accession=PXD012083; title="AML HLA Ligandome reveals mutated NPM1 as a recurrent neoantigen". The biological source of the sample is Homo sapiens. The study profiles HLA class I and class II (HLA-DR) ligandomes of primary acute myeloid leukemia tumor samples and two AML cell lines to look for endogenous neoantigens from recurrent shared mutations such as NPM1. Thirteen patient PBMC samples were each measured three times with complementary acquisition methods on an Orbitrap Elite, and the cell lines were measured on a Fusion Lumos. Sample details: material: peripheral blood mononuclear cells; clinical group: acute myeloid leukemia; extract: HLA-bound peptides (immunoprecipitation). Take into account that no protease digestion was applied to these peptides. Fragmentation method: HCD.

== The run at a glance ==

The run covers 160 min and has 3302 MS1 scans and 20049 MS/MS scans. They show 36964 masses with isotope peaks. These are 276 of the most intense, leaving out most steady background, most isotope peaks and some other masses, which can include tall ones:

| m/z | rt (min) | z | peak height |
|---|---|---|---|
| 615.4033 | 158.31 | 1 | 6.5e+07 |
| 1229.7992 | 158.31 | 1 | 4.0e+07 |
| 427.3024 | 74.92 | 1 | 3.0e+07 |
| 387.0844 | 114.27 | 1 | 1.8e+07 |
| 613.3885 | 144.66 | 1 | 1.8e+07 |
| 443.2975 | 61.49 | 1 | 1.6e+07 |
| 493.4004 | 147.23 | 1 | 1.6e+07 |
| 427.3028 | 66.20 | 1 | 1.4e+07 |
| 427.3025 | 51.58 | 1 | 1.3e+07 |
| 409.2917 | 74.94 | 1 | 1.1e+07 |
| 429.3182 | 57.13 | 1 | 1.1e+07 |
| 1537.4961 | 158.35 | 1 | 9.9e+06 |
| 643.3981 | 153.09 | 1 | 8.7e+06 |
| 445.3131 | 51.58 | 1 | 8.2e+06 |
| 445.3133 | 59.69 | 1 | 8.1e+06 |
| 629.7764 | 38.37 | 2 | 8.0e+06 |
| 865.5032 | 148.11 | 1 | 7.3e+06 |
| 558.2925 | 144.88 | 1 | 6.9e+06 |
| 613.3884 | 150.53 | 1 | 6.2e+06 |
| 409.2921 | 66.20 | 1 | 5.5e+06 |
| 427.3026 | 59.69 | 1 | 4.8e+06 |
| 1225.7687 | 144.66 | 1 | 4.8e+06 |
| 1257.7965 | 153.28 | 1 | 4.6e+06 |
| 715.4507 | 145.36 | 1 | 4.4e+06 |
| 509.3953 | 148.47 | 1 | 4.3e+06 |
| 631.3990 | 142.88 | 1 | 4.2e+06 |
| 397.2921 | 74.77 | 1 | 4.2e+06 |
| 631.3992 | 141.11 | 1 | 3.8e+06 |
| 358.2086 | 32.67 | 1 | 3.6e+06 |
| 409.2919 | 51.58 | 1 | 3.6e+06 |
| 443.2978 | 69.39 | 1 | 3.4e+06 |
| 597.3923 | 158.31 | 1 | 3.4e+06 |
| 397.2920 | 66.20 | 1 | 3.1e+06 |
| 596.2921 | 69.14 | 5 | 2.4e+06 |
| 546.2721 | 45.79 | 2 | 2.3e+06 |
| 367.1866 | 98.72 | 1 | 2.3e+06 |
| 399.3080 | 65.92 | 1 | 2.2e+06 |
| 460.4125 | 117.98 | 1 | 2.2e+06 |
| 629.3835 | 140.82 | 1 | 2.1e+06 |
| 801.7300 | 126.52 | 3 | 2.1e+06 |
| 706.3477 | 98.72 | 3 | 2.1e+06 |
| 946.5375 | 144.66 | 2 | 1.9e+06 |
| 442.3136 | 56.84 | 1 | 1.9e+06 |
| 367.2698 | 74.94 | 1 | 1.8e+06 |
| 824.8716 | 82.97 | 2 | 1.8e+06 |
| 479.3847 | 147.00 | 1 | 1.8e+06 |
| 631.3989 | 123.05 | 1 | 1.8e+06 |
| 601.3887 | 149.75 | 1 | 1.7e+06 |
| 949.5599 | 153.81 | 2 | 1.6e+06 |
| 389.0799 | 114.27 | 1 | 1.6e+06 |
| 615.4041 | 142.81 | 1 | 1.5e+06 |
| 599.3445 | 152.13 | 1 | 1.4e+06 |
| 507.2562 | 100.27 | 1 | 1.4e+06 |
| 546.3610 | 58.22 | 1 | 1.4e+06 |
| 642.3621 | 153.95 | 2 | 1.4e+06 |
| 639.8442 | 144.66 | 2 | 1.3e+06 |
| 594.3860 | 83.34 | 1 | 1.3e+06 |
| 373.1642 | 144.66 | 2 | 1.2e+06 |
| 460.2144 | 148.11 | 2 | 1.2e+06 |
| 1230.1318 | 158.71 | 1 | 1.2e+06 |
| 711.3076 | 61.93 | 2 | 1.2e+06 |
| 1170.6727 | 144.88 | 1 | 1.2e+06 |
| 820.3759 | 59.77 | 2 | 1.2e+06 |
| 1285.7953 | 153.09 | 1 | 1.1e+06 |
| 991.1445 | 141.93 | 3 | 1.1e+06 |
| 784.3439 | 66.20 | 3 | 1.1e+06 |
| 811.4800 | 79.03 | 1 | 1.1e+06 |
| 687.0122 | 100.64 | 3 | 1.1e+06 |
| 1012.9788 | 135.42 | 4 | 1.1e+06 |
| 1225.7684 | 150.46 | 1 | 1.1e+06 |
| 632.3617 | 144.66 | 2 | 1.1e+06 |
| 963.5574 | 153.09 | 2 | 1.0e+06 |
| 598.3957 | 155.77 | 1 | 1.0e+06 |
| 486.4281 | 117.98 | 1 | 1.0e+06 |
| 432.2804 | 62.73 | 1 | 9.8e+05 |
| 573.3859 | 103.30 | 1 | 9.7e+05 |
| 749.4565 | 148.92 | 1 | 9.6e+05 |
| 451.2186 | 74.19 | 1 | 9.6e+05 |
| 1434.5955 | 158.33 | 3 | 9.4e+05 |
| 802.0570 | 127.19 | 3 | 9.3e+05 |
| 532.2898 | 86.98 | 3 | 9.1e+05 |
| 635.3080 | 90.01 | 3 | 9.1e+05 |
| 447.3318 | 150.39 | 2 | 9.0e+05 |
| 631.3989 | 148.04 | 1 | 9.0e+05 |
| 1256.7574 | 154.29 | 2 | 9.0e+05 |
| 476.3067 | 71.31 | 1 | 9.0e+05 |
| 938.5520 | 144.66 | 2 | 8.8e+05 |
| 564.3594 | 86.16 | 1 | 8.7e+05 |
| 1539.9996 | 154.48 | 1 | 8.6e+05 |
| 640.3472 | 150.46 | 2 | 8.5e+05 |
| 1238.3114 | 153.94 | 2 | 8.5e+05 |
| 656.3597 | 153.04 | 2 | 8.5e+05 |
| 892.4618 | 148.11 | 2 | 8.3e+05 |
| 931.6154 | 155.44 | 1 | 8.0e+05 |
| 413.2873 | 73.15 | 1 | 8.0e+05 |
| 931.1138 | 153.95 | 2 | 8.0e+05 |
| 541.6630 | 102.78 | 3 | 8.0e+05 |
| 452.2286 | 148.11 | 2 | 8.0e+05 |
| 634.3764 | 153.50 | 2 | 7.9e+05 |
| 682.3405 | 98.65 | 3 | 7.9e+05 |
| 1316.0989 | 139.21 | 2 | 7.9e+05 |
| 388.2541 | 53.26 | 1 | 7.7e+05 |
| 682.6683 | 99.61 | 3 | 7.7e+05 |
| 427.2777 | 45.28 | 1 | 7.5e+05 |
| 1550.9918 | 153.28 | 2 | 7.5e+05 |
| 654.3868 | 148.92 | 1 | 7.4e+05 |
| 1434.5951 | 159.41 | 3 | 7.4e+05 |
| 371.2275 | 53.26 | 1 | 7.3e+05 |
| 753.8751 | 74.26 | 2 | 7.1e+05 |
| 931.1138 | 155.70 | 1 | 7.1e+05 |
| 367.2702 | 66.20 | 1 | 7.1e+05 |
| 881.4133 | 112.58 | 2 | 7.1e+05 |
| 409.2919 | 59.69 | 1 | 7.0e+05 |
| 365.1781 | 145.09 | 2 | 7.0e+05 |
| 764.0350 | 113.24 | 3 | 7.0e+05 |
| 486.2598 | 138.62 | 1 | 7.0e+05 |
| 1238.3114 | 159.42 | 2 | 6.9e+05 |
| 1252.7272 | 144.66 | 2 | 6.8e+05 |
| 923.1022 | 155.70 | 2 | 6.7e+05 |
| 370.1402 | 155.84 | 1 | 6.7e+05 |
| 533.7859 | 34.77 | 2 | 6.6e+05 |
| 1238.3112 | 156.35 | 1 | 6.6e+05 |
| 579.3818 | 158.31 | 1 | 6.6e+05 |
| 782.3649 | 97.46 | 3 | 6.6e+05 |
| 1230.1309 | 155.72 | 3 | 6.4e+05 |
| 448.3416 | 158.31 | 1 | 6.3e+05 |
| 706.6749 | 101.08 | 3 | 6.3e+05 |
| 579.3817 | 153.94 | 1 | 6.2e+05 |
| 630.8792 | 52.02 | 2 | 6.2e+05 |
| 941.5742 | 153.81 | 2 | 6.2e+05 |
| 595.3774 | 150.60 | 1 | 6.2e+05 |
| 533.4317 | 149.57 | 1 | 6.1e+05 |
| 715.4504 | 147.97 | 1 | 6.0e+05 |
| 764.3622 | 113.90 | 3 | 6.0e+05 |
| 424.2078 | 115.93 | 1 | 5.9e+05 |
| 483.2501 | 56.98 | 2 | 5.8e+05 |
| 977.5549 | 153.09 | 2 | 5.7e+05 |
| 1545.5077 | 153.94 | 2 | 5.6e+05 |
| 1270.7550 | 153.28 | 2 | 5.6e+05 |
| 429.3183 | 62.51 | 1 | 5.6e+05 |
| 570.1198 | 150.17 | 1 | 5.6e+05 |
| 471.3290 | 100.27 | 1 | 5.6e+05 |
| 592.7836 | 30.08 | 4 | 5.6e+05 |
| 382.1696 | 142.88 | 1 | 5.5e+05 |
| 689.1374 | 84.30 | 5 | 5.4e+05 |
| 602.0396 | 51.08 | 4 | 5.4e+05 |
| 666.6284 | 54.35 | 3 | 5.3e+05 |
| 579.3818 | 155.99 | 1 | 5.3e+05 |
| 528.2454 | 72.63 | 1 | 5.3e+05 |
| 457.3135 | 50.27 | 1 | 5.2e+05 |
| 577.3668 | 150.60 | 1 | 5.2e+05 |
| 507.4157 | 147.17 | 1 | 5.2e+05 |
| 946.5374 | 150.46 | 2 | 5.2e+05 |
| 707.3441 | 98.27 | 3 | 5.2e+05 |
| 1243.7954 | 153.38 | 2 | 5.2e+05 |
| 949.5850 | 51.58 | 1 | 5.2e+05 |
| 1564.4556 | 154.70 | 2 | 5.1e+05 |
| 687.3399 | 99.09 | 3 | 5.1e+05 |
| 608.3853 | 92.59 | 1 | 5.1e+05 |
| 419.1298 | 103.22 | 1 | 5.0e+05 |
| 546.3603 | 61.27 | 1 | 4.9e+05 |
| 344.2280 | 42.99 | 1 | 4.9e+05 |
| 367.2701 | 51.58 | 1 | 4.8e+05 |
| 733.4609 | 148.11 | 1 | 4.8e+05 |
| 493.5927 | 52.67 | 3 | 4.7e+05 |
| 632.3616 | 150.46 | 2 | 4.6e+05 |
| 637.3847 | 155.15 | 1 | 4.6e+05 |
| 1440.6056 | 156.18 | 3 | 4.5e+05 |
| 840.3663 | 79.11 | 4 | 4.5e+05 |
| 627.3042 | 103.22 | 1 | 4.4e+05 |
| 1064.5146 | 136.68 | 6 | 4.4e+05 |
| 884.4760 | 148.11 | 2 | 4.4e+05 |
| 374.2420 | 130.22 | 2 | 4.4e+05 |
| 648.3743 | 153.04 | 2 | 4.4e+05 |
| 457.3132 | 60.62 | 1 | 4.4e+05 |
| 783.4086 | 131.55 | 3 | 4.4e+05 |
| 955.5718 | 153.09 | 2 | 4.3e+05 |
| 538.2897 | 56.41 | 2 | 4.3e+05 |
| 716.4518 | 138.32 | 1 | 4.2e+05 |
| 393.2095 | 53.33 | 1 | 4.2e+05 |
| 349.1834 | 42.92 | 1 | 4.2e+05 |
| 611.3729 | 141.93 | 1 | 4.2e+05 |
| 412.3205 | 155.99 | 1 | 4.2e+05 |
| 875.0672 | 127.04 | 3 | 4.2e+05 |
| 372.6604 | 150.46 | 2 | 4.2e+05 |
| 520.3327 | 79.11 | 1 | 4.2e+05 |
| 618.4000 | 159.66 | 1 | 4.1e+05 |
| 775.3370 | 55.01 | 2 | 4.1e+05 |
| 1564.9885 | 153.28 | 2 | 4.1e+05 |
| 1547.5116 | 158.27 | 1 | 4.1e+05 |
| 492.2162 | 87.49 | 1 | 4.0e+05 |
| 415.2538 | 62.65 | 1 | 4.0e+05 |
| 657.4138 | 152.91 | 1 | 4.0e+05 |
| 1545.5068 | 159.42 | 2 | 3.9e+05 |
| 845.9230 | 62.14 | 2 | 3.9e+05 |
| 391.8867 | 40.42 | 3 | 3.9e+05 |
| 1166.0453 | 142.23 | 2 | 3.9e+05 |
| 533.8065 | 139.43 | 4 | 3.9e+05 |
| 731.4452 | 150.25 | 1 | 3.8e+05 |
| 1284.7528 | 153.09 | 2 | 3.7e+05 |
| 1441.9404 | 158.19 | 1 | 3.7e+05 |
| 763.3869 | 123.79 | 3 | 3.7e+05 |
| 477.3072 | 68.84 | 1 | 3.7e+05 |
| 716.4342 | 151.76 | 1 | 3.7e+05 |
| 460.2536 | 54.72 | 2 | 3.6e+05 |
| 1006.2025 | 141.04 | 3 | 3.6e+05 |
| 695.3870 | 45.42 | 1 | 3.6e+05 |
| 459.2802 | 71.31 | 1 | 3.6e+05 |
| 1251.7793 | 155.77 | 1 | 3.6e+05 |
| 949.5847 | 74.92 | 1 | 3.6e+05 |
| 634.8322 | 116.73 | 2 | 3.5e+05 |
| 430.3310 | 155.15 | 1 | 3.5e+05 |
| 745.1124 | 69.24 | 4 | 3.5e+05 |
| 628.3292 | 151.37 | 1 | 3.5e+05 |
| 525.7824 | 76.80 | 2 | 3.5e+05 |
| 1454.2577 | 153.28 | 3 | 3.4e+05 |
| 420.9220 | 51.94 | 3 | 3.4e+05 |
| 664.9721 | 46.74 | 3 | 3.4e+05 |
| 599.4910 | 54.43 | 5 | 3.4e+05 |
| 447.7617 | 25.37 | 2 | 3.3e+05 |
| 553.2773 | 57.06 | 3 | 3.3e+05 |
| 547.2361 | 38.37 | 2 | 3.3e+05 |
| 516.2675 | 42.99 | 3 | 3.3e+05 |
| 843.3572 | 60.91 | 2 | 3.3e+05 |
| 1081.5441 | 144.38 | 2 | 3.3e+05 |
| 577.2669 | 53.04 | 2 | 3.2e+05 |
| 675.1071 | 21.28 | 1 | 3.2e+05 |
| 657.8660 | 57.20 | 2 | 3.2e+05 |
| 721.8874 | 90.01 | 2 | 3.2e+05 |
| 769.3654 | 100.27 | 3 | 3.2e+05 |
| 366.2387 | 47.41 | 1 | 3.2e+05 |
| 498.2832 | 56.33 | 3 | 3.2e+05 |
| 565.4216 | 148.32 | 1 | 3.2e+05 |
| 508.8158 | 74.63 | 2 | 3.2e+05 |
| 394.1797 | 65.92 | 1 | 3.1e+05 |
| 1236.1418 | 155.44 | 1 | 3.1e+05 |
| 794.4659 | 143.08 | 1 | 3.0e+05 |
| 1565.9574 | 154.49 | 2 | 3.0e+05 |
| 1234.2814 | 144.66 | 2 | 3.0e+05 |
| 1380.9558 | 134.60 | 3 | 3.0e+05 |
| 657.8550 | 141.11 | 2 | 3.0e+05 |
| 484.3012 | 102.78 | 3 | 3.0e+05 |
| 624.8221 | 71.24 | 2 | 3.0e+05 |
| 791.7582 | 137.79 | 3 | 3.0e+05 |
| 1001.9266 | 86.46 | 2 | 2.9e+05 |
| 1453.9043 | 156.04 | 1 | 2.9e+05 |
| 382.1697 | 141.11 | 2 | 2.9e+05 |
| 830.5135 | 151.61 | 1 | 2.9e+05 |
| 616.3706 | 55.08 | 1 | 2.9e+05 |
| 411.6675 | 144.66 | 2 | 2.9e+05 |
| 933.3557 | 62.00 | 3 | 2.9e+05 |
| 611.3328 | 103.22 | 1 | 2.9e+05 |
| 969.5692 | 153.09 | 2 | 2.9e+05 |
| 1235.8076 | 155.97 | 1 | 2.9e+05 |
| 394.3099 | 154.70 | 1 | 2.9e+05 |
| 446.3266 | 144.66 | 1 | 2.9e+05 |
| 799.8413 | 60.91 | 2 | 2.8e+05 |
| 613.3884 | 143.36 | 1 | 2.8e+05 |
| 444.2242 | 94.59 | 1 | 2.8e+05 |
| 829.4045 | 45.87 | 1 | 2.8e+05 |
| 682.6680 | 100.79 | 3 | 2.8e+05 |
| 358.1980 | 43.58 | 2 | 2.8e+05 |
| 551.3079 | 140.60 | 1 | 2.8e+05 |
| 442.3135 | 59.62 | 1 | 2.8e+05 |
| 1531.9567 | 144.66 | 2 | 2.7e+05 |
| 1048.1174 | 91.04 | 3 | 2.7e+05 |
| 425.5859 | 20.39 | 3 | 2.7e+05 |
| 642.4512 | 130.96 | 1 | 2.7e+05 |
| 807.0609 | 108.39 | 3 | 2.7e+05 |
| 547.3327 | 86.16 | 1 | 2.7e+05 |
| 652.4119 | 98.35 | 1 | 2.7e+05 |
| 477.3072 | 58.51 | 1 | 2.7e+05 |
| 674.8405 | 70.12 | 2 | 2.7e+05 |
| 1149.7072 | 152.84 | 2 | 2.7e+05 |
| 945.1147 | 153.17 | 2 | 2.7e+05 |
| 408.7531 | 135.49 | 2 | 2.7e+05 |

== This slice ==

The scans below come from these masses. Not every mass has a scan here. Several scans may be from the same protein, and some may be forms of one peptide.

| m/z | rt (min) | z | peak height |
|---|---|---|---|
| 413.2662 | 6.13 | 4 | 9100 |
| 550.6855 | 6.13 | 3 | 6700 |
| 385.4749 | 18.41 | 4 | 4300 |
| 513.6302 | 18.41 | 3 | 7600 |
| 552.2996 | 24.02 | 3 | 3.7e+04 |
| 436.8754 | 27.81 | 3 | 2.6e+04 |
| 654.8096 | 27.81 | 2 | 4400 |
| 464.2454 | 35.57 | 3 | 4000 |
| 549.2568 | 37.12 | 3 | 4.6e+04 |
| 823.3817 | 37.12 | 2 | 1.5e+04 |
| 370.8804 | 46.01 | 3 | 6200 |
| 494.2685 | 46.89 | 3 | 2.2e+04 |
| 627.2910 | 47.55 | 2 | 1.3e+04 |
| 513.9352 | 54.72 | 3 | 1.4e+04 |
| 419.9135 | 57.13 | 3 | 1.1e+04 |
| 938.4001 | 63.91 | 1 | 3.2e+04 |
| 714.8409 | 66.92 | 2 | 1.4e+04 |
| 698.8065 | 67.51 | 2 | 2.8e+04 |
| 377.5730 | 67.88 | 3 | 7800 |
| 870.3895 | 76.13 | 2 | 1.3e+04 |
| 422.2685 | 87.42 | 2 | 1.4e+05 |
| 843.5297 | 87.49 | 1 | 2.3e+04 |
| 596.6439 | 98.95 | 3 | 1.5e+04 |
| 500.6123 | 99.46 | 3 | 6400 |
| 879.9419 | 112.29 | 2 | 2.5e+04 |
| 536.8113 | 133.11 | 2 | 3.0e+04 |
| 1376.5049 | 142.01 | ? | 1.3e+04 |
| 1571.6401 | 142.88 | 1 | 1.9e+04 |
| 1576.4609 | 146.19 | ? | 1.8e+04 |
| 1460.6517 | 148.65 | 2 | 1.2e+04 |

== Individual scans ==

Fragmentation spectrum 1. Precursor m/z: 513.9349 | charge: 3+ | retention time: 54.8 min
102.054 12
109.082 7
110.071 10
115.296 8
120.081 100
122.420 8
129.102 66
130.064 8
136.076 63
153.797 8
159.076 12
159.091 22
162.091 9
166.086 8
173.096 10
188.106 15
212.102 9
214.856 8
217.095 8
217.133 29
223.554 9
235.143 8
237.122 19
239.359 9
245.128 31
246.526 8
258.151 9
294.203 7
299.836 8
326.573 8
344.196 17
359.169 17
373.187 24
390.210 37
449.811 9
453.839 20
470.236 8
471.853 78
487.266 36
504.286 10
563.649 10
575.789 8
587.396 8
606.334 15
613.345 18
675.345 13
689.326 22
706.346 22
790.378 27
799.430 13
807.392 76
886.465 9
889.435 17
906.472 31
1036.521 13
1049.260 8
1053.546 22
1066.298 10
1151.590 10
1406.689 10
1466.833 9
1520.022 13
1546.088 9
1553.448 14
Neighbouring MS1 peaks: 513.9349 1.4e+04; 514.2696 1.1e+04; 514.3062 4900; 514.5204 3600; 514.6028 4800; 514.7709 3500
Marked peaks:
F immonium 120.081
y_3-NH3++ 166.086
internal-PFV 344.196
internal-FNP 359.169
b_3-NH3 373.187
b_3 390.210
b_4-NH3 470.236
b_4 487.266
y_4 504.286
y_10++ 575.789
y_6-NH3 689.326
y_6 706.346
y_7-NH3 790.378
y_7 807.392
y_8-NH3 889.435
y_8 906.472
b_9 1036.521
y_9 1053.546
Ranking:
  KFNPFVTSDRSKN 99%
From: Large ribosomal subunit protein uL24 (RPL26, P61254) (or a close relative)

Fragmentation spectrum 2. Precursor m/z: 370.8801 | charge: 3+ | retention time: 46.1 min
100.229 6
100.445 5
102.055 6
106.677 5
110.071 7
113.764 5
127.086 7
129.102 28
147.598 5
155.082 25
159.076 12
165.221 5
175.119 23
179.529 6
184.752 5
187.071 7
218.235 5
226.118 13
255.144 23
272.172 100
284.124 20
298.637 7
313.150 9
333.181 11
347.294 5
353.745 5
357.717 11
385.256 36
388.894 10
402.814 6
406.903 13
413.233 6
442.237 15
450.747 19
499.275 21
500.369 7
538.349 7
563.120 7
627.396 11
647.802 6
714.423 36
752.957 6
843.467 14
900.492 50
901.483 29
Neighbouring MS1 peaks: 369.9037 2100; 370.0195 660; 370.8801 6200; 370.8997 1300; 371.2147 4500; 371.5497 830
Marked peaks:
E immonium 102.055
internal-PG-CO 127.086
internal-PG 155.082
internal-GE-CO 159.076
y_1 175.119
internal-GE 187.071
y_2-NH3 255.144
y_2 272.172
internal-PGE 284.124
y_6++ 357.717
y_3 385.256
y_7-H2O++ 413.233
y_8-NH3++ 442.237
y_8++ 450.747
y_9++ 499.275
y_5 627.396
y_6 714.423
y_7 843.467
y_8 900.492
Ranking:
  LPGESNKIPR 99%
From: Serglycin (SRGN, P10124)

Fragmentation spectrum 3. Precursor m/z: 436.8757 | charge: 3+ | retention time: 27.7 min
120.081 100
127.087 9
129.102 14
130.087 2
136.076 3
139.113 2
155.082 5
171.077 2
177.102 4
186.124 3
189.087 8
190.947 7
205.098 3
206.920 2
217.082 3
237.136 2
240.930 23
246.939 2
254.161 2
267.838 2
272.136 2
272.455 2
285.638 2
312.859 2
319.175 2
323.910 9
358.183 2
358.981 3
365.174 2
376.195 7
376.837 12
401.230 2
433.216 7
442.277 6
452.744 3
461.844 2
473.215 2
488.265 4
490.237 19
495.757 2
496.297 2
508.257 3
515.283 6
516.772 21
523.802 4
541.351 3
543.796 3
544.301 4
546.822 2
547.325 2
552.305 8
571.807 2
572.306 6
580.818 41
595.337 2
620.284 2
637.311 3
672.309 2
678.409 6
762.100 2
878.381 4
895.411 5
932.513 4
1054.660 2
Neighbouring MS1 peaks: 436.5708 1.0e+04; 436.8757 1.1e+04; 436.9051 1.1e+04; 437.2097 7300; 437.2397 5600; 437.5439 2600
Marked peaks:
F immonium 120.081
a_2 127.087
b_2 155.082
internal-FG-CO 177.102
internal-FG 205.098
y_2-NH3 272.136
y_3-H2O 358.183
y_3 376.195
y_4 433.216
y_5-NH3 473.215
y_5 490.237
y_6-NH3 620.284
y_6 637.311
b_7 672.309
y_9-NH3 878.381
y_9 895.411
Ranking:
  GPMKSGNFGGSRN 99%
From: Heterogeneous nuclear ribonucleoproteins A2/B1 (HNRNPA2B1, P22626)

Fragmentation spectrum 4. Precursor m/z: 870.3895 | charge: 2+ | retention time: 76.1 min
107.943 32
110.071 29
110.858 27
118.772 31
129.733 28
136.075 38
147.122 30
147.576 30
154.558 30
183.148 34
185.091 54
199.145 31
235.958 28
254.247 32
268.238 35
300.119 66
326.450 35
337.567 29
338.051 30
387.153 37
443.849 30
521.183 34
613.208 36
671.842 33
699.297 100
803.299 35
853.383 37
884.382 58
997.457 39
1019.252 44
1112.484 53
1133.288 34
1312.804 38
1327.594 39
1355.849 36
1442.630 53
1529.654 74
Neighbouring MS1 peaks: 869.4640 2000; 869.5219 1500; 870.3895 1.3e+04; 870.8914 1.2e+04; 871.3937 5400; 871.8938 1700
Marked peaks:
H immonium 110.071
a_2 183.148
internal-PSD 300.119
internal-PSDS 387.153
y_6 699.297
y_8 884.382
y_9 997.457
y_10 1112.484
y_12 1327.594
y_13 1442.630
y_14 1529.654
Ranking:
  LPSDSQDLGQHGLEED 90%
From: Serglycin (SRGN, P10124)

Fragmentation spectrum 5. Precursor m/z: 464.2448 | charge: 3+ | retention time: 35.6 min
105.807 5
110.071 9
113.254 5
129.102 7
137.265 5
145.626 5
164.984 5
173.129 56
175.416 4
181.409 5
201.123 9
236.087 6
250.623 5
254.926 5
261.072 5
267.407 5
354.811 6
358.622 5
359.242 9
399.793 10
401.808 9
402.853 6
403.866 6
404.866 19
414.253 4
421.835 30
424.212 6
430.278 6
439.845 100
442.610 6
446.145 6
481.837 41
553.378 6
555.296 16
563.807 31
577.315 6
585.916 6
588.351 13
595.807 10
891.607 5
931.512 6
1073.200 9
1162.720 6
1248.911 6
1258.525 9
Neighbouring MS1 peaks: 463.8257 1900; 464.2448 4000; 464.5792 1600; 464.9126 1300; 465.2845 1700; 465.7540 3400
Marked peaks:
a_2 173.129
b_2 201.123
y_3 359.242
b_4 414.253
y_4 430.278
y_11-CH4SO++ 563.807
y_6 588.351
y_11++ 595.807
Ranking:
  SLGRM(ox)NQGTARLA 90%
From: Matrin-3 (MATR3, P43243)

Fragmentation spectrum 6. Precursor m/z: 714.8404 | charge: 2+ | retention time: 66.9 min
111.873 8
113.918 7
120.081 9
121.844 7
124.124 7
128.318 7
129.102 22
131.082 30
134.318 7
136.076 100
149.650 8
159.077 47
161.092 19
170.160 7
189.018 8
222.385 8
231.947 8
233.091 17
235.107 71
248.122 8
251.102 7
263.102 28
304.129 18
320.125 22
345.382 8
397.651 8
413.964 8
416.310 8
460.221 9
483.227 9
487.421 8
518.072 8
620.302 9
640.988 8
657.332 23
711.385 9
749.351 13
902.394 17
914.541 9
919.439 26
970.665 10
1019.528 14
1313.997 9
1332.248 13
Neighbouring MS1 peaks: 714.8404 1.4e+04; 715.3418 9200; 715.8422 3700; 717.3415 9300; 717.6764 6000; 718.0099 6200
Marked peaks:
F immonium 120.081
internal-SA-CO 131.082
Y immonium 136.076
internal-SA 159.077
y_2 161.092
internal-YS-H2O 233.091
a_2 235.107
y_3 248.122
internal-YS 251.102
b_2 263.102
b_3 320.125
b_9++ 460.221
b_6 620.302
y_13++ 657.332
b_9-NH3 902.394
b_9 919.439
Ranking:
  DFGAKTQNGVYSAA 99%
From: Probable ATP-dependent RNA helicase DDX5 (DDX5, P17844)

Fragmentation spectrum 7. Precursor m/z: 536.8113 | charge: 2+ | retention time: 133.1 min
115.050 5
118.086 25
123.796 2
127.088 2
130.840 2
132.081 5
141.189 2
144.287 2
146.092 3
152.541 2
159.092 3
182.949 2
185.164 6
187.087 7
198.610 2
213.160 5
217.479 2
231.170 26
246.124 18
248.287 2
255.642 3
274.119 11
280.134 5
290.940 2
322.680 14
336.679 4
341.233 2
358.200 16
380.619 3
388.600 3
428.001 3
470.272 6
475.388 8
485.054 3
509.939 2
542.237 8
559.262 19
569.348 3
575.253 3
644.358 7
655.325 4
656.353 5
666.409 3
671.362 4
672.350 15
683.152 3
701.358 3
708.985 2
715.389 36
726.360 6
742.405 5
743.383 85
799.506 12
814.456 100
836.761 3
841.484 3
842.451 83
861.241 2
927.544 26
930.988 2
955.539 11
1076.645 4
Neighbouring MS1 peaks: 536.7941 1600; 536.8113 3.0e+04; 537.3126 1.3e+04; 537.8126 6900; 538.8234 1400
Marked peaks:
y_1 118.086
W immonium 159.092
y_2-H2O 213.160
y_2 231.170
a_2 246.124
b_2 274.119
b_4++ 280.134
b_5++ 336.679
internal-RLA 341.233
internal-ERLA 470.272
b_4-NH3 542.237
b_4 559.262
b_5-NH3 655.325
b_5 672.350
a_6 715.389
b_6-NH3 726.360
b_6 743.383
y_7 799.506
a_7 814.456
b_7 842.451
a_8 927.544
b_8 955.539
Ranking:
  SWERLAVLV 99%
From: Complement factor D (CFD, P00746)

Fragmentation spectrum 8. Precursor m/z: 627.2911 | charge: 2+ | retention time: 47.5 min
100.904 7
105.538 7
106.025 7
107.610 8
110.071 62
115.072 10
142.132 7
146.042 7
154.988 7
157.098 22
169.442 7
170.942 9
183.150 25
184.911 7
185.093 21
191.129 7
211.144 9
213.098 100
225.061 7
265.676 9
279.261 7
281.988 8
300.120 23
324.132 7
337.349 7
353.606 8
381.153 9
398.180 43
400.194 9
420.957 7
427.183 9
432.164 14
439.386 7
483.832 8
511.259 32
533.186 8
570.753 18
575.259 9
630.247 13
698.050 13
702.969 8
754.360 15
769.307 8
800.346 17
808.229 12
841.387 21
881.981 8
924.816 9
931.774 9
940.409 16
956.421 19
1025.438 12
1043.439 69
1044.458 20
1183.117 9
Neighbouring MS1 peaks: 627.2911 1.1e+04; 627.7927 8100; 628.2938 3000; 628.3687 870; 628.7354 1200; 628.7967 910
Relative to scan 4, the neutral mass is about 486.20 Da lighter. Moved by the same mass: scan 4's y_6 to 213.098 (y_2 here), y_8 to 398.180 (y_4 here), y_9 to 511.259 (y_5 here), y_12 to 841.387 (y_8 here), y_13 to 956.421 (y_9 here).
Marked peaks:
H immonium 110.071
internal-PS-CO 157.098
a_2 183.150
internal-PS 185.093
b_2 211.144
y_2 213.098
internal-PSD 300.120
y_3-NH3 324.132
y_4-NH3 381.153
y_4 398.180
y_5 511.259
y_11++ 570.753
y_7 754.360
y_8 841.387
y_9 956.421
y_10-H2O 1025.438
y_10 1043.439
Ranking:
  LPSDSQDLGQHG 99%
From: Serglycin (SRGN, P10124)

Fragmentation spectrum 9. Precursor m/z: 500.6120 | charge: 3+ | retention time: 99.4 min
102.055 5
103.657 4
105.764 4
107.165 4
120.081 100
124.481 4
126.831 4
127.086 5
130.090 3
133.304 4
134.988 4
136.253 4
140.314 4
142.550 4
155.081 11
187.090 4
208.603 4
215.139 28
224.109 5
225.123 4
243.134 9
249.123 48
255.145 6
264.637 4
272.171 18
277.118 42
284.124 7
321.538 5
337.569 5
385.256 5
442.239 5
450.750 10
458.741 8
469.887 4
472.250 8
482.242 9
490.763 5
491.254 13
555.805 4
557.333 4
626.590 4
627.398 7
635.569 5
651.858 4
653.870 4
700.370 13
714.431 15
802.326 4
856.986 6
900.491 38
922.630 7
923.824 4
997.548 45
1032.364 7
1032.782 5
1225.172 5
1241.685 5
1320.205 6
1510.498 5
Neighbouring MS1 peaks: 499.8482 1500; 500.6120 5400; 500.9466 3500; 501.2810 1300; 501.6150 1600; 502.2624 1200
Relative to scan 2, the neutral mass is about 389.20 Da heavier. Recurring here: scan 2's y_2, y_3, y_5, y_6, y_8 and y_8++.
Marked peaks:
E immonium 102.055
F immonium 120.081
internal-PG-CO 127.086
internal-PG 155.081
internal-EL-CO 215.139
internal-EL-H2O 225.123
internal-EL 243.134
a_2 249.123
y_2-NH3 255.145
y_2 272.171
b_2 277.118
internal-PGE 284.124
y_3 385.256
y_8-NH3++ 442.239
y_8++ 450.750
y_9-NH3++ 490.763
y_5 627.398
y_6 714.431
y_8 900.491
y_9 997.548
Ranking:
  FELLPGESNKIPR 99%
From: Serglycin (SRGN, P10124)

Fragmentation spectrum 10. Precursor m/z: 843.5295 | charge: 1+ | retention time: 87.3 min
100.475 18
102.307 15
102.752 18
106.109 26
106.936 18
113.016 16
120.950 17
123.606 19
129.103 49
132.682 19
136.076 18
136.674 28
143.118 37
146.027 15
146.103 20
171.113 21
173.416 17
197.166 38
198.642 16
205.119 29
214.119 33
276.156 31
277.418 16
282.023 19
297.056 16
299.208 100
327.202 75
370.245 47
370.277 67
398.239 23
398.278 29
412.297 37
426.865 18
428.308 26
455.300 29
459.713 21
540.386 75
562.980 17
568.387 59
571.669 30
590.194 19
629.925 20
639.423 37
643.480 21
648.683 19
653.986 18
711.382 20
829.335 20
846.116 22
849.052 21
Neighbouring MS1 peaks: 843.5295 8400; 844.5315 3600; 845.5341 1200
Marked peaks:
y_2 205.119
internal-GVG 214.119
y_3 276.156
b_3 299.208
internal-LGVG 327.202
b_4 398.278
b_5 455.300
a_6 540.386
b_6 568.387
b_7 639.423
Ranking:
  KLGVGIASV 98%
From: Immunoglobulin G-binding protein A (spa, P38507, Staphylococcus aureus), a common contaminant

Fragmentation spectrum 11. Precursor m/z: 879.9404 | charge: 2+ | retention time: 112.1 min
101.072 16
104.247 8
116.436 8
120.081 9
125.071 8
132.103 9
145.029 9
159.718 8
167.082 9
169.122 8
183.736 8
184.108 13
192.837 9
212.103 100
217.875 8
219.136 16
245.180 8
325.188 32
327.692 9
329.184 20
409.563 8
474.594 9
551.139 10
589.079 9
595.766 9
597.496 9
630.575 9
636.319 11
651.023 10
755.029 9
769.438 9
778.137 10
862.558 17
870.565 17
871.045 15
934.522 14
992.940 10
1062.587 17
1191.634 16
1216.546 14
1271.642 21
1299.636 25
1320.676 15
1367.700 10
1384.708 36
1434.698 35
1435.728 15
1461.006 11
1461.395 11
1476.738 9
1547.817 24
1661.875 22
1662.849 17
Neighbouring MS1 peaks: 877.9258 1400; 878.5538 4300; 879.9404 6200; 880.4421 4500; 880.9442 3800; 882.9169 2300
Marked peaks:
Q immonium 101.072
F immonium 120.081
y_1 132.103
a_2 184.108
b_2 212.103
y_2 219.136
b_3 325.188
y_3-H2O 329.184
y_8 934.522
y_9 1062.587
y_10 1191.634
b_11 1299.636
y_11 1320.676
y_12 1434.698
y_13 1547.817
Ranking:
  PNLNEEQRNGFIQSL 99%
From: Immunoglobulin G-binding protein A (spa, P38507, Staphylococcus aureus), a common contaminant

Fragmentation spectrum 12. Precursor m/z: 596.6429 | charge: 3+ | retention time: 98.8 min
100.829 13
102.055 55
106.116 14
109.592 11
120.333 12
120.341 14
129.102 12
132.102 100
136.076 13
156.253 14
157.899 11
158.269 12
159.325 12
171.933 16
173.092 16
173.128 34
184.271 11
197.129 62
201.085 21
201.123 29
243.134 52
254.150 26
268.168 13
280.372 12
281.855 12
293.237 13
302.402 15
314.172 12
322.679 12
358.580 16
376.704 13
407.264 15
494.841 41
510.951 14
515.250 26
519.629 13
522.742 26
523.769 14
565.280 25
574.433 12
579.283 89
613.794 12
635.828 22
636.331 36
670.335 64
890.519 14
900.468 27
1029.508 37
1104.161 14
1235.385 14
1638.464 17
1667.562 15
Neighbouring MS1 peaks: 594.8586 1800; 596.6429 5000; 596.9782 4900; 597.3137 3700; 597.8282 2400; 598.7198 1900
Marked peaks:
E immonium 102.055
y_1 132.102
Y immonium 136.076
a_2 173.128
b_2 201.123
y_2-H2O 243.134
b_3-H2O 254.150
y_3-H2O 314.172
b_9++ 515.250
b_10++ 579.283
b_11++ 635.828
b_12-H2O++ 670.335
b_8 900.468
b_9 1029.508
Ranking:
  ISAEKAYHEQLSVAEI 90%
From: Tubulin alpha-1B chain (TUBA1B, P68363) (or a close relative)

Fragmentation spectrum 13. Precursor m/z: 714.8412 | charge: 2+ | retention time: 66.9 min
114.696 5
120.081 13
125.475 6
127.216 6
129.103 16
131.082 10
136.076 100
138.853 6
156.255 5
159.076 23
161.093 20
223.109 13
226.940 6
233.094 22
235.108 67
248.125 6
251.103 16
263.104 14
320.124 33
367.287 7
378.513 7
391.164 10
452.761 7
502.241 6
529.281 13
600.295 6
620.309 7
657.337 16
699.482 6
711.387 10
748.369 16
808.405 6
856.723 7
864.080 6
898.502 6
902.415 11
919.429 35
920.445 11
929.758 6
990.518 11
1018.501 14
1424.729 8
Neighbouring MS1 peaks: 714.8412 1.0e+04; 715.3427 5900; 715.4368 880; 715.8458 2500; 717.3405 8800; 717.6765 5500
Same precursor as scan 6 and at about the same time. Recurring here: scan 6's b_2, b_3, b_6, b_9, y_2, y_3 and y_13++.
Marked peaks:
F immonium 120.081
internal-SA-CO 131.082
Y immonium 136.076
internal-SA 159.076
y_2 161.093
internal-YS-CO 223.109
internal-YS-H2O 233.094
a_2 235.108
y_3 248.125
internal-YS 251.103
b_2 263.104
b_3 320.124
b_4 391.164
b_5-NH3 502.241
b_6 620.309
y_13++ 657.337
b_7 748.369
b_9-NH3 902.415
b_9 919.429
b_10 1018.501
Ranking:
  DFGAKTQNGVYSAA 99%
From: Probable ATP-dependent RNA helicase DDX5 (DDX5, P17844)

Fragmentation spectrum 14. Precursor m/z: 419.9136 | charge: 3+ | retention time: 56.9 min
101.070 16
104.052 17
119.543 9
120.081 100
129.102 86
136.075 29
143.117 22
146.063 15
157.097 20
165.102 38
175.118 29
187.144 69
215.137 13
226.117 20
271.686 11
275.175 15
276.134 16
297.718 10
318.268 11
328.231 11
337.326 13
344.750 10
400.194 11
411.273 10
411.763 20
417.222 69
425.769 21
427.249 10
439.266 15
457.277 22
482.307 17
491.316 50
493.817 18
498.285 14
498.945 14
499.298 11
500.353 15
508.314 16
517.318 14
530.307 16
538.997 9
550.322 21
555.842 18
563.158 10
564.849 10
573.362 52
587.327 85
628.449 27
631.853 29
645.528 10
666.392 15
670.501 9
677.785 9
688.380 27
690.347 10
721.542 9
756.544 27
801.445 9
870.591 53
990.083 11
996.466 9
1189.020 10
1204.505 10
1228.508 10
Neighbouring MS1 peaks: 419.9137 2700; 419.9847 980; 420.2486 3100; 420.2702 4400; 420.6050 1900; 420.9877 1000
Marked peaks:
Q immonium 101.070
y_1 175.118
a_2 187.144
b_2 215.137
y_3-NH3 400.194
y_3 417.222
b_4-H2O 439.266
b_4 457.277
y_4 530.307
y_5 587.327
y_6 688.380
y_7 801.445
Ranking:
  TLKNLTGLNQR 99%
From: Ubiquinone biosynthesis protein COQ9, mitochondrial (COQ9, O75208)

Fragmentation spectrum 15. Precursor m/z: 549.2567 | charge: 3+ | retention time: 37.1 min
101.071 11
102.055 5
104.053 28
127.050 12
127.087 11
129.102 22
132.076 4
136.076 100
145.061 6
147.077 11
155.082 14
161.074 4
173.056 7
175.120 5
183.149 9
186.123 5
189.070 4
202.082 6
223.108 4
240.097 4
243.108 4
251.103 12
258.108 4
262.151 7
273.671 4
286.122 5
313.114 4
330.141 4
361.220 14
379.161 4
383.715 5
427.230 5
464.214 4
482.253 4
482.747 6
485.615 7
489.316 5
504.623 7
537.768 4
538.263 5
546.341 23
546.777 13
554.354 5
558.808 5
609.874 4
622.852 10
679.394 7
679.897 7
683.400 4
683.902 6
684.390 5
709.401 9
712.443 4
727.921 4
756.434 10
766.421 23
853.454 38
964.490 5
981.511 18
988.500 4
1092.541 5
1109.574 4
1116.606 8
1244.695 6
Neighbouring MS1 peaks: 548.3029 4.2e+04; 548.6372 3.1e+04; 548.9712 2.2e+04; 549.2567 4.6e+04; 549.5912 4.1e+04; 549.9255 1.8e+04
Marked peaks:
Q immonium 101.071
Y immonium 136.076
a_2 145.061
b_2 173.056
y_1 175.120
internal-GK 186.123
internal-SN 202.082
internal-YS-CO 223.108
internal-NQ 243.108
internal-YS 251.103
y_2 262.151
y_5++ 273.671
internal-SNQ 330.141
y_3 361.220
y_7++ 383.715
y_8++ 427.230
y_9-H2O++ 482.253
y_9-NH3++ 482.747
y_4 489.316
y_5 546.341
y_10-NH3++ 546.777
y_6 709.401
y_7 766.421
y_8 853.454
y_9-NH3 964.490
y_9 981.511
y_10-NH3 1092.541
y_10 1109.574
Ranking:
  GDYSNQQSGYGKVSR 99%
From: Heterogeneous nuclear ribonucleoprotein D0 (HNRNPD, Q14103)

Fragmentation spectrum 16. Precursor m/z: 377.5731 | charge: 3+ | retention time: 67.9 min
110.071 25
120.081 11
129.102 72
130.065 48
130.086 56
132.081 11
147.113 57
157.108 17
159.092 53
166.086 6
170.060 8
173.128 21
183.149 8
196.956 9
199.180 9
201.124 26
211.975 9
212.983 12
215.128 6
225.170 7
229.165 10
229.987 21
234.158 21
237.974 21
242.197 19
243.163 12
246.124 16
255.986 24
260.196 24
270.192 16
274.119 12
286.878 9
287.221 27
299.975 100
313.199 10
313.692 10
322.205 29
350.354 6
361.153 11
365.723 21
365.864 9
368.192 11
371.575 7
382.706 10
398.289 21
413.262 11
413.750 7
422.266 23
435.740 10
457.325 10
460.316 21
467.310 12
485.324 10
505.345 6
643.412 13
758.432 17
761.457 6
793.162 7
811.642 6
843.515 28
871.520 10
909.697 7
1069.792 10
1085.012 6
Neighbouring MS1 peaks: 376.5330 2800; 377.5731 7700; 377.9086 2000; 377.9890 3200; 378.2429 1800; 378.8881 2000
Marked peaks:
y_1-H2O 129.102
y_1-NH3 130.086
y_1 147.113
W immonium 159.092
b_4-H2O++ 234.158
a_2 242.197
b_4++ 243.163
y_2 260.196
b_2 270.192
internal-SWS 361.153
parent-H2O+++ 371.575
b_3 398.289
y_7-H2O++ 422.266
a_4 457.325
y_4 460.316
b_4-H2O 467.310
b_4 485.324
b_6 758.432
y_7-H2O 843.515
b_7 871.520
Ranking:
  RLKSWSLIK 99%
From: Proline-rich protein 3 (PRR3, P79522)

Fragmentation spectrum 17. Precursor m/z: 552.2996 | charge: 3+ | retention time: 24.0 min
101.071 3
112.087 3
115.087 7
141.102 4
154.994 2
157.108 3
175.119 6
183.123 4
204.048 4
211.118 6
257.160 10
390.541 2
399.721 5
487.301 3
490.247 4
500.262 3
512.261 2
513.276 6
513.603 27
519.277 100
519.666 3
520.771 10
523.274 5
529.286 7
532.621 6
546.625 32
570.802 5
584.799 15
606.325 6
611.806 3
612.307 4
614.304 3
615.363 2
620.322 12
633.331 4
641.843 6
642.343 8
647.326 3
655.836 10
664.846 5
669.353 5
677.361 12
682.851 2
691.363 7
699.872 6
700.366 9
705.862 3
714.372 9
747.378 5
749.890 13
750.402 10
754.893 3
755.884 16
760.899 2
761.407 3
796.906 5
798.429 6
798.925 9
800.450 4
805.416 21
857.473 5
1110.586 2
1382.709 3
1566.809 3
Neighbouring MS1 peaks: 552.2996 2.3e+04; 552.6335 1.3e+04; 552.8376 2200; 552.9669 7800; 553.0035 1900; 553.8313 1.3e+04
Marked peaks:
Q immonium 101.071
R-NH3 immonium 112.087
b_10++ 399.721
b_6 500.262
b_13-H2O++ 519.277
parent-NH3+++ 546.625
b_18-NH3++ 760.899
b_18-NH3++ isotope 761.407
b_10 798.429
y_8 800.450
y_9 857.473
Ranking:
  RGASGAGLAGGSLSLGQPV 25%
From: Homeobox protein Nkx-3.2 (NKX3-2, P78367), if the peptide is right

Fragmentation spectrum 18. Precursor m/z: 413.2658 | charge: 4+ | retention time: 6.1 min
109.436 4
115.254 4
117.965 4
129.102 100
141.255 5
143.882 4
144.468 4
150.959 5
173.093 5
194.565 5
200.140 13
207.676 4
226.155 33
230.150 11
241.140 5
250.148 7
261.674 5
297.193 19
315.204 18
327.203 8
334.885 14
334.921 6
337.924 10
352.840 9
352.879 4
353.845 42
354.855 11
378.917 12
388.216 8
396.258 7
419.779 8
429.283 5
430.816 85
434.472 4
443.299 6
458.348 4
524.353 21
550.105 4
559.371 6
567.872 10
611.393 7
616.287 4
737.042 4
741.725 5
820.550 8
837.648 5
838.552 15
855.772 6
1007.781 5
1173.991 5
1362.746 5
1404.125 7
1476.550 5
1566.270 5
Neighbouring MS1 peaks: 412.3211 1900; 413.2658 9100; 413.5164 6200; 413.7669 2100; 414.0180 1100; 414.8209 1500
Marked peaks:
b_2 200.140
b_5-NH3++ 250.148
y_3-H2O 297.193
y_3 315.204
y_11+++ 378.917
y_8++ 419.779
b_4 429.283
y_4 443.299
y_11++ 567.872
y_12++ 611.393
y_8 838.552
Ranking:
  KATKSPAKPKAVKPKA 90%
From: Histone H1.5 (H1-5, P16401)

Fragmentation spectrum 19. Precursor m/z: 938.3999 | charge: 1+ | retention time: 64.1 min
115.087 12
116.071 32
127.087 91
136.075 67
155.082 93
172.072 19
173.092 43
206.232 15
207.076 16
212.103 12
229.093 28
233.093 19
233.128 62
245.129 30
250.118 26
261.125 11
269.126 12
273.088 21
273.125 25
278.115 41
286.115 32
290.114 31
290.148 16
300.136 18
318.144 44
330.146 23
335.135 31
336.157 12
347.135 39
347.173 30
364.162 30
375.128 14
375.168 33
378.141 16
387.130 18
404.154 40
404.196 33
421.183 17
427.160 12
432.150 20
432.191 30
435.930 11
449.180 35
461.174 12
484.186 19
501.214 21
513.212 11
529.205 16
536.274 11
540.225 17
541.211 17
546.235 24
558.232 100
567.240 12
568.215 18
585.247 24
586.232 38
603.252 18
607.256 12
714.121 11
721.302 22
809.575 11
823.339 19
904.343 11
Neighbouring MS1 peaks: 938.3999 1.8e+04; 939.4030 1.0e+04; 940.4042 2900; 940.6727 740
Marked peaks:
y_1 116.071
a_2 127.087
Y immonium 136.075
b_2 155.082
internal-GGG 172.072
y_2 173.092
internal-GGN 229.093
internal-YGG 278.115
internal-GGGN 286.115
a_3 290.148
b_3 318.144
internal-GNY 335.135
y_3 336.157
a_4 347.173
b_4 375.168
a_5 404.196
b_5 432.191
internal-PYGGGN 546.235
b_7-H2O 585.247
b_7-NH3 586.232
b_7 603.252
b_9 823.339
Ranking:
  GPYGGGNYGP 98%
From: Heterogeneous nuclear ribonucleoproteins A2/B1 (HNRNPA2B1, P22626)

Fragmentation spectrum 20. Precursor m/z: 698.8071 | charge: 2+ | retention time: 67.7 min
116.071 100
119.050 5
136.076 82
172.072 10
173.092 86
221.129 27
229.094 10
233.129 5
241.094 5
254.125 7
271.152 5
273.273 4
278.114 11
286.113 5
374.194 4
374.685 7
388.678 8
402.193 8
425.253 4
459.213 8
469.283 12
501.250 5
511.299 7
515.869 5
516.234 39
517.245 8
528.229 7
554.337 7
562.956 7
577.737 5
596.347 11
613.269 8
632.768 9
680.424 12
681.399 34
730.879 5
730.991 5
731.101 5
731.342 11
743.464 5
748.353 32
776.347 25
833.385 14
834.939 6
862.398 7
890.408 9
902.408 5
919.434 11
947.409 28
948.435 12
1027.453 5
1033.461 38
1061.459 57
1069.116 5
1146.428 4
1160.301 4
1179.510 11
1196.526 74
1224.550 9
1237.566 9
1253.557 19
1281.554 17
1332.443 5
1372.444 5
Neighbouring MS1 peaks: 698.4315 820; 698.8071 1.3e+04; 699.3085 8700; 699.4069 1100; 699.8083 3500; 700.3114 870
Against scan 19, this peptide measures about 458.21 Da heavier. Recurring here: that scan's y_1 and y_2. Moved by the same mass: scan 19's b_3 to 776.347 (b_7 here), b_4 to 833.385 (b_8 here), b_5 to 890.408 (b_9 here), b_7 to 1061.459 (b_11 here), b_9 to 1281.554 (b_13 here).
Marked peaks:
y_1 116.071
Y immonium 136.076
internal-GN 172.072
y_2 173.092
internal-GGN 229.094
b_2-NH3 254.125
b_2 271.152
internal-NY 278.114
internal-GGGN 286.113
a_3 374.194
b_7++ 388.678
b_3 402.193
b_4 459.213
b_5 516.234
b_13-NH3++ 632.768
a_7 748.353
b_7 776.347
b_8 833.385
a_9 862.398
b_9 890.408
b_10 947.409
a_11 1033.461
b_11 1061.459
a_13 1253.557
b_13 1281.554
Ranking:
  RNMGGPYGGGNYGP 99%
From: Heterogeneous nuclear ribonucleoproteins A2/B1 (HNRNPA2B1, P22626)

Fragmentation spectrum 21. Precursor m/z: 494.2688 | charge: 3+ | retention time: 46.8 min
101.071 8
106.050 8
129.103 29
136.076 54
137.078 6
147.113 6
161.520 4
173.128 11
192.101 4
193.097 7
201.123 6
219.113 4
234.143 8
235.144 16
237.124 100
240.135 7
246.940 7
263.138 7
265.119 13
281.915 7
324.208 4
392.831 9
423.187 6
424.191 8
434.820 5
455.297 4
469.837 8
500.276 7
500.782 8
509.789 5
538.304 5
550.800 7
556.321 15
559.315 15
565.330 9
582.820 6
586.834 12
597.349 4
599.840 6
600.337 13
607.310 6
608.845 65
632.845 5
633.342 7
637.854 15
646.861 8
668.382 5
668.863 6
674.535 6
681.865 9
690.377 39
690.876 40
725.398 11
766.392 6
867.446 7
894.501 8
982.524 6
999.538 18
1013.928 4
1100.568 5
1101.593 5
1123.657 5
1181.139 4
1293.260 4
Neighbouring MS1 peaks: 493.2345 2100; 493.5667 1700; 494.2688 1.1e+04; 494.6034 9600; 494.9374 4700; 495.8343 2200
Marked peaks:
y_1 106.050
Y immonium 136.076
Y immonium isotope 137.078
internal-VT-CO 173.128
internal-VT 201.123
y_2 234.143
internal-YV-CO 235.144
a_2 237.124
internal-YV 263.138
b_2 265.119
y_8-NH3++ 500.276
y_8-NH3++ isotope 500.782
b_9-H2O++ 550.800
y_9++ 559.315
y_10-H2O++ 599.840
y_10-NH3++ 600.337
y_5 607.310
y_10++ 608.845
y_11-NH3++ 681.865
y_11++ 690.377
y_11++ isotope 690.876
y_8-NH3 999.538
b_9-NH3 1101.593
Ranking:
  TYVTPRRPFEKS 99%
From: Small ribosomal subunit protein uS4 (RPS9, P46781)

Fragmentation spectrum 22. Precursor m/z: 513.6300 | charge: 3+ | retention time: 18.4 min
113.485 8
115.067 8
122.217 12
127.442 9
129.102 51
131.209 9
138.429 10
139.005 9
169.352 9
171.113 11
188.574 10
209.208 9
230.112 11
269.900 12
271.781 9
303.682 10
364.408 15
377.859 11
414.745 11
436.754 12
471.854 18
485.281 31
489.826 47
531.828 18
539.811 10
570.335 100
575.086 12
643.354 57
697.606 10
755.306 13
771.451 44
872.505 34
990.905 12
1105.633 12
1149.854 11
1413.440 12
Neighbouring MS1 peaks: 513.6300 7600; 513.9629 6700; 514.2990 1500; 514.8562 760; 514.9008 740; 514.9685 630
Marked peaks:
y_3 230.112
y_8++ 436.754
y_9++ 485.281
b_5 570.335
y_6 643.354
y_7 771.451
y_8 872.505
Ranking:
  GRKLDPTKEKRGPG 90%
From: 28S rRNA (cytosine(4447)-C(5))-methyltransferase (NOP2, P46087)

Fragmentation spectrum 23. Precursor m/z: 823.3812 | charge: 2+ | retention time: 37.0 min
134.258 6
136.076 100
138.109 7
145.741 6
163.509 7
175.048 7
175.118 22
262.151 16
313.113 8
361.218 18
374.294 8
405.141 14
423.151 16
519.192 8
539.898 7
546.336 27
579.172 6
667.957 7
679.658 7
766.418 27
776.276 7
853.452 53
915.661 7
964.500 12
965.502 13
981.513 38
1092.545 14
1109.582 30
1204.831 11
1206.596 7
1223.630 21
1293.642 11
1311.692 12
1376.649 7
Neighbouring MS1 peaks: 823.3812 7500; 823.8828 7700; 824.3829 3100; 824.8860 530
The same neutral mass as scan 15, at another charge and at about the same time. Recurring here: that scan's y_1, y_2, y_3, y_5, y_7, y_8, y_9 and y_10.
Marked peaks:
Y immonium 136.076
y_1 175.118
y_2 262.151
y_3 361.218
b_4-H2O 405.141
b_4 423.151
b_5-H2O 519.192
y_5 546.336
y_7 766.418
b_7-NH3 776.276
y_8 853.452
y_9 981.513
y_10-NH3 1092.545
y_10 1109.582
y_11-NH3 1206.596
Ranking:
  GDYSNQQSGYGKVSR 99%
From: Heterogeneous nuclear ribonucleoprotein D0 (HNRNPD, Q14103)

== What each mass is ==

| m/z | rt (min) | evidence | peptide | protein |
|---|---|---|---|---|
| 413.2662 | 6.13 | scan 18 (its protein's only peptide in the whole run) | KATKSPAKPKAVKPKA | H1-5 (rests on one peptide) |
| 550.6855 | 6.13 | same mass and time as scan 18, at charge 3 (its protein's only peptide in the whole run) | KATKSPAKPKAVKPKA | H1-5 (rests on one peptide) |
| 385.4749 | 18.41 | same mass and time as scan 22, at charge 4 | GRKLDPTKEKRGPG | NOP2 |
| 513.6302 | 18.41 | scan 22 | GRKLDPTKEKRGPG | NOP2 |
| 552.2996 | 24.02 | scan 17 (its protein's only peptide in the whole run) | RGASGAGLAGGSLSLGQPV (only a guess) | NKX3-2, if the peptide is right (rests on one peptide) |
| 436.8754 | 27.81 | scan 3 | GPMKSGNFGGSRN | HNRNPA2B1 |
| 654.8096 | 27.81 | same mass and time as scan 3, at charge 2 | GPMKSGNFGGSRN | HNRNPA2B1 |
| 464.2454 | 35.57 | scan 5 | SLGRM(ox)NQGTARLA | MATR3 |
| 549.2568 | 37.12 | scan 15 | GDYSNQQSGYGKVSR | HNRNPD |
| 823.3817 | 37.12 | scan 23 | GDYSNQQSGYGKVSR | HNRNPD |
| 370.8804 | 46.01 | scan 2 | LPGESNKIPR | SRGN |
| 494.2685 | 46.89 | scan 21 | TYVTPRRPFEKS | RPS9 |
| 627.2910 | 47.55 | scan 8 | LPSDSQDLGQHG | SRGN |
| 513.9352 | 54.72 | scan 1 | KFNPFVTSDRSKN | RPL26 (or a close relative) |
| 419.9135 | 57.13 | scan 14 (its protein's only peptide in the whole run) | TLKNLTGLNQR | COQ9 (rests on one peptide) |
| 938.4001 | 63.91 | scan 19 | GPYGGGNYGP | HNRNPA2B1 |
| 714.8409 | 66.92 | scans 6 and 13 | DFGAKTQNGVYSAA | DDX5 |
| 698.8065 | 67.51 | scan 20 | RNMGGPYGGGNYGP | HNRNPA2B1 |
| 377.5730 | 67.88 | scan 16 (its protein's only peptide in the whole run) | RLKSWSLIK | PRR3 (rests on one peptide) |
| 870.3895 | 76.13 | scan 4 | LPSDSQDLGQHGLEED | SRGN |
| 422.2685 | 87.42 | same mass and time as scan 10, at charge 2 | KLGVGIASV | spa of Staphylococcus aureus, a contaminant |
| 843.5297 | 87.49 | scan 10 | KLGVGIASV | spa of Staphylococcus aureus, a contaminant |
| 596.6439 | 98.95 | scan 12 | ISAEKAYHEQLSVAEI | TUBA1B (or a close relative) |
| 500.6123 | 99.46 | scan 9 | FELLPGESNKIPR | SRGN |
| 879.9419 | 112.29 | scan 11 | PNLNEEQRNGFIQSL | spa of Staphylococcus aureus, a contaminant |
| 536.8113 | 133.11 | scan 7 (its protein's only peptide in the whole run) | SWERLAVLV | CFD (rests on one peptide) |
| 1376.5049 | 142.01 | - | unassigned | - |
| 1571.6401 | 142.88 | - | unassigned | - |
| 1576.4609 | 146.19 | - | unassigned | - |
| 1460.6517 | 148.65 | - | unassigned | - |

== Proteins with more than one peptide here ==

- Scans 2, 4, 8 and 9: 4 peptides of Serglycin (SRGN, P10124). These scans cover residues 57-69 and 140-155 of its 158 residues.
- Scans 3, 19 and 20: 3 peptides of Heterogeneous nuclear ribonucleoproteins A2/B1 (HNRNPA2B1, P22626). These scans cover residues 314-338 of its 353 residues.
- Scans 10 and 11: 2 peptides of Immunoglobulin G-binding protein A (spa, P38507, Staphylococcus aureus), a common contaminant. These scans cover residues 11-19 and 115-129 of its 508 residues.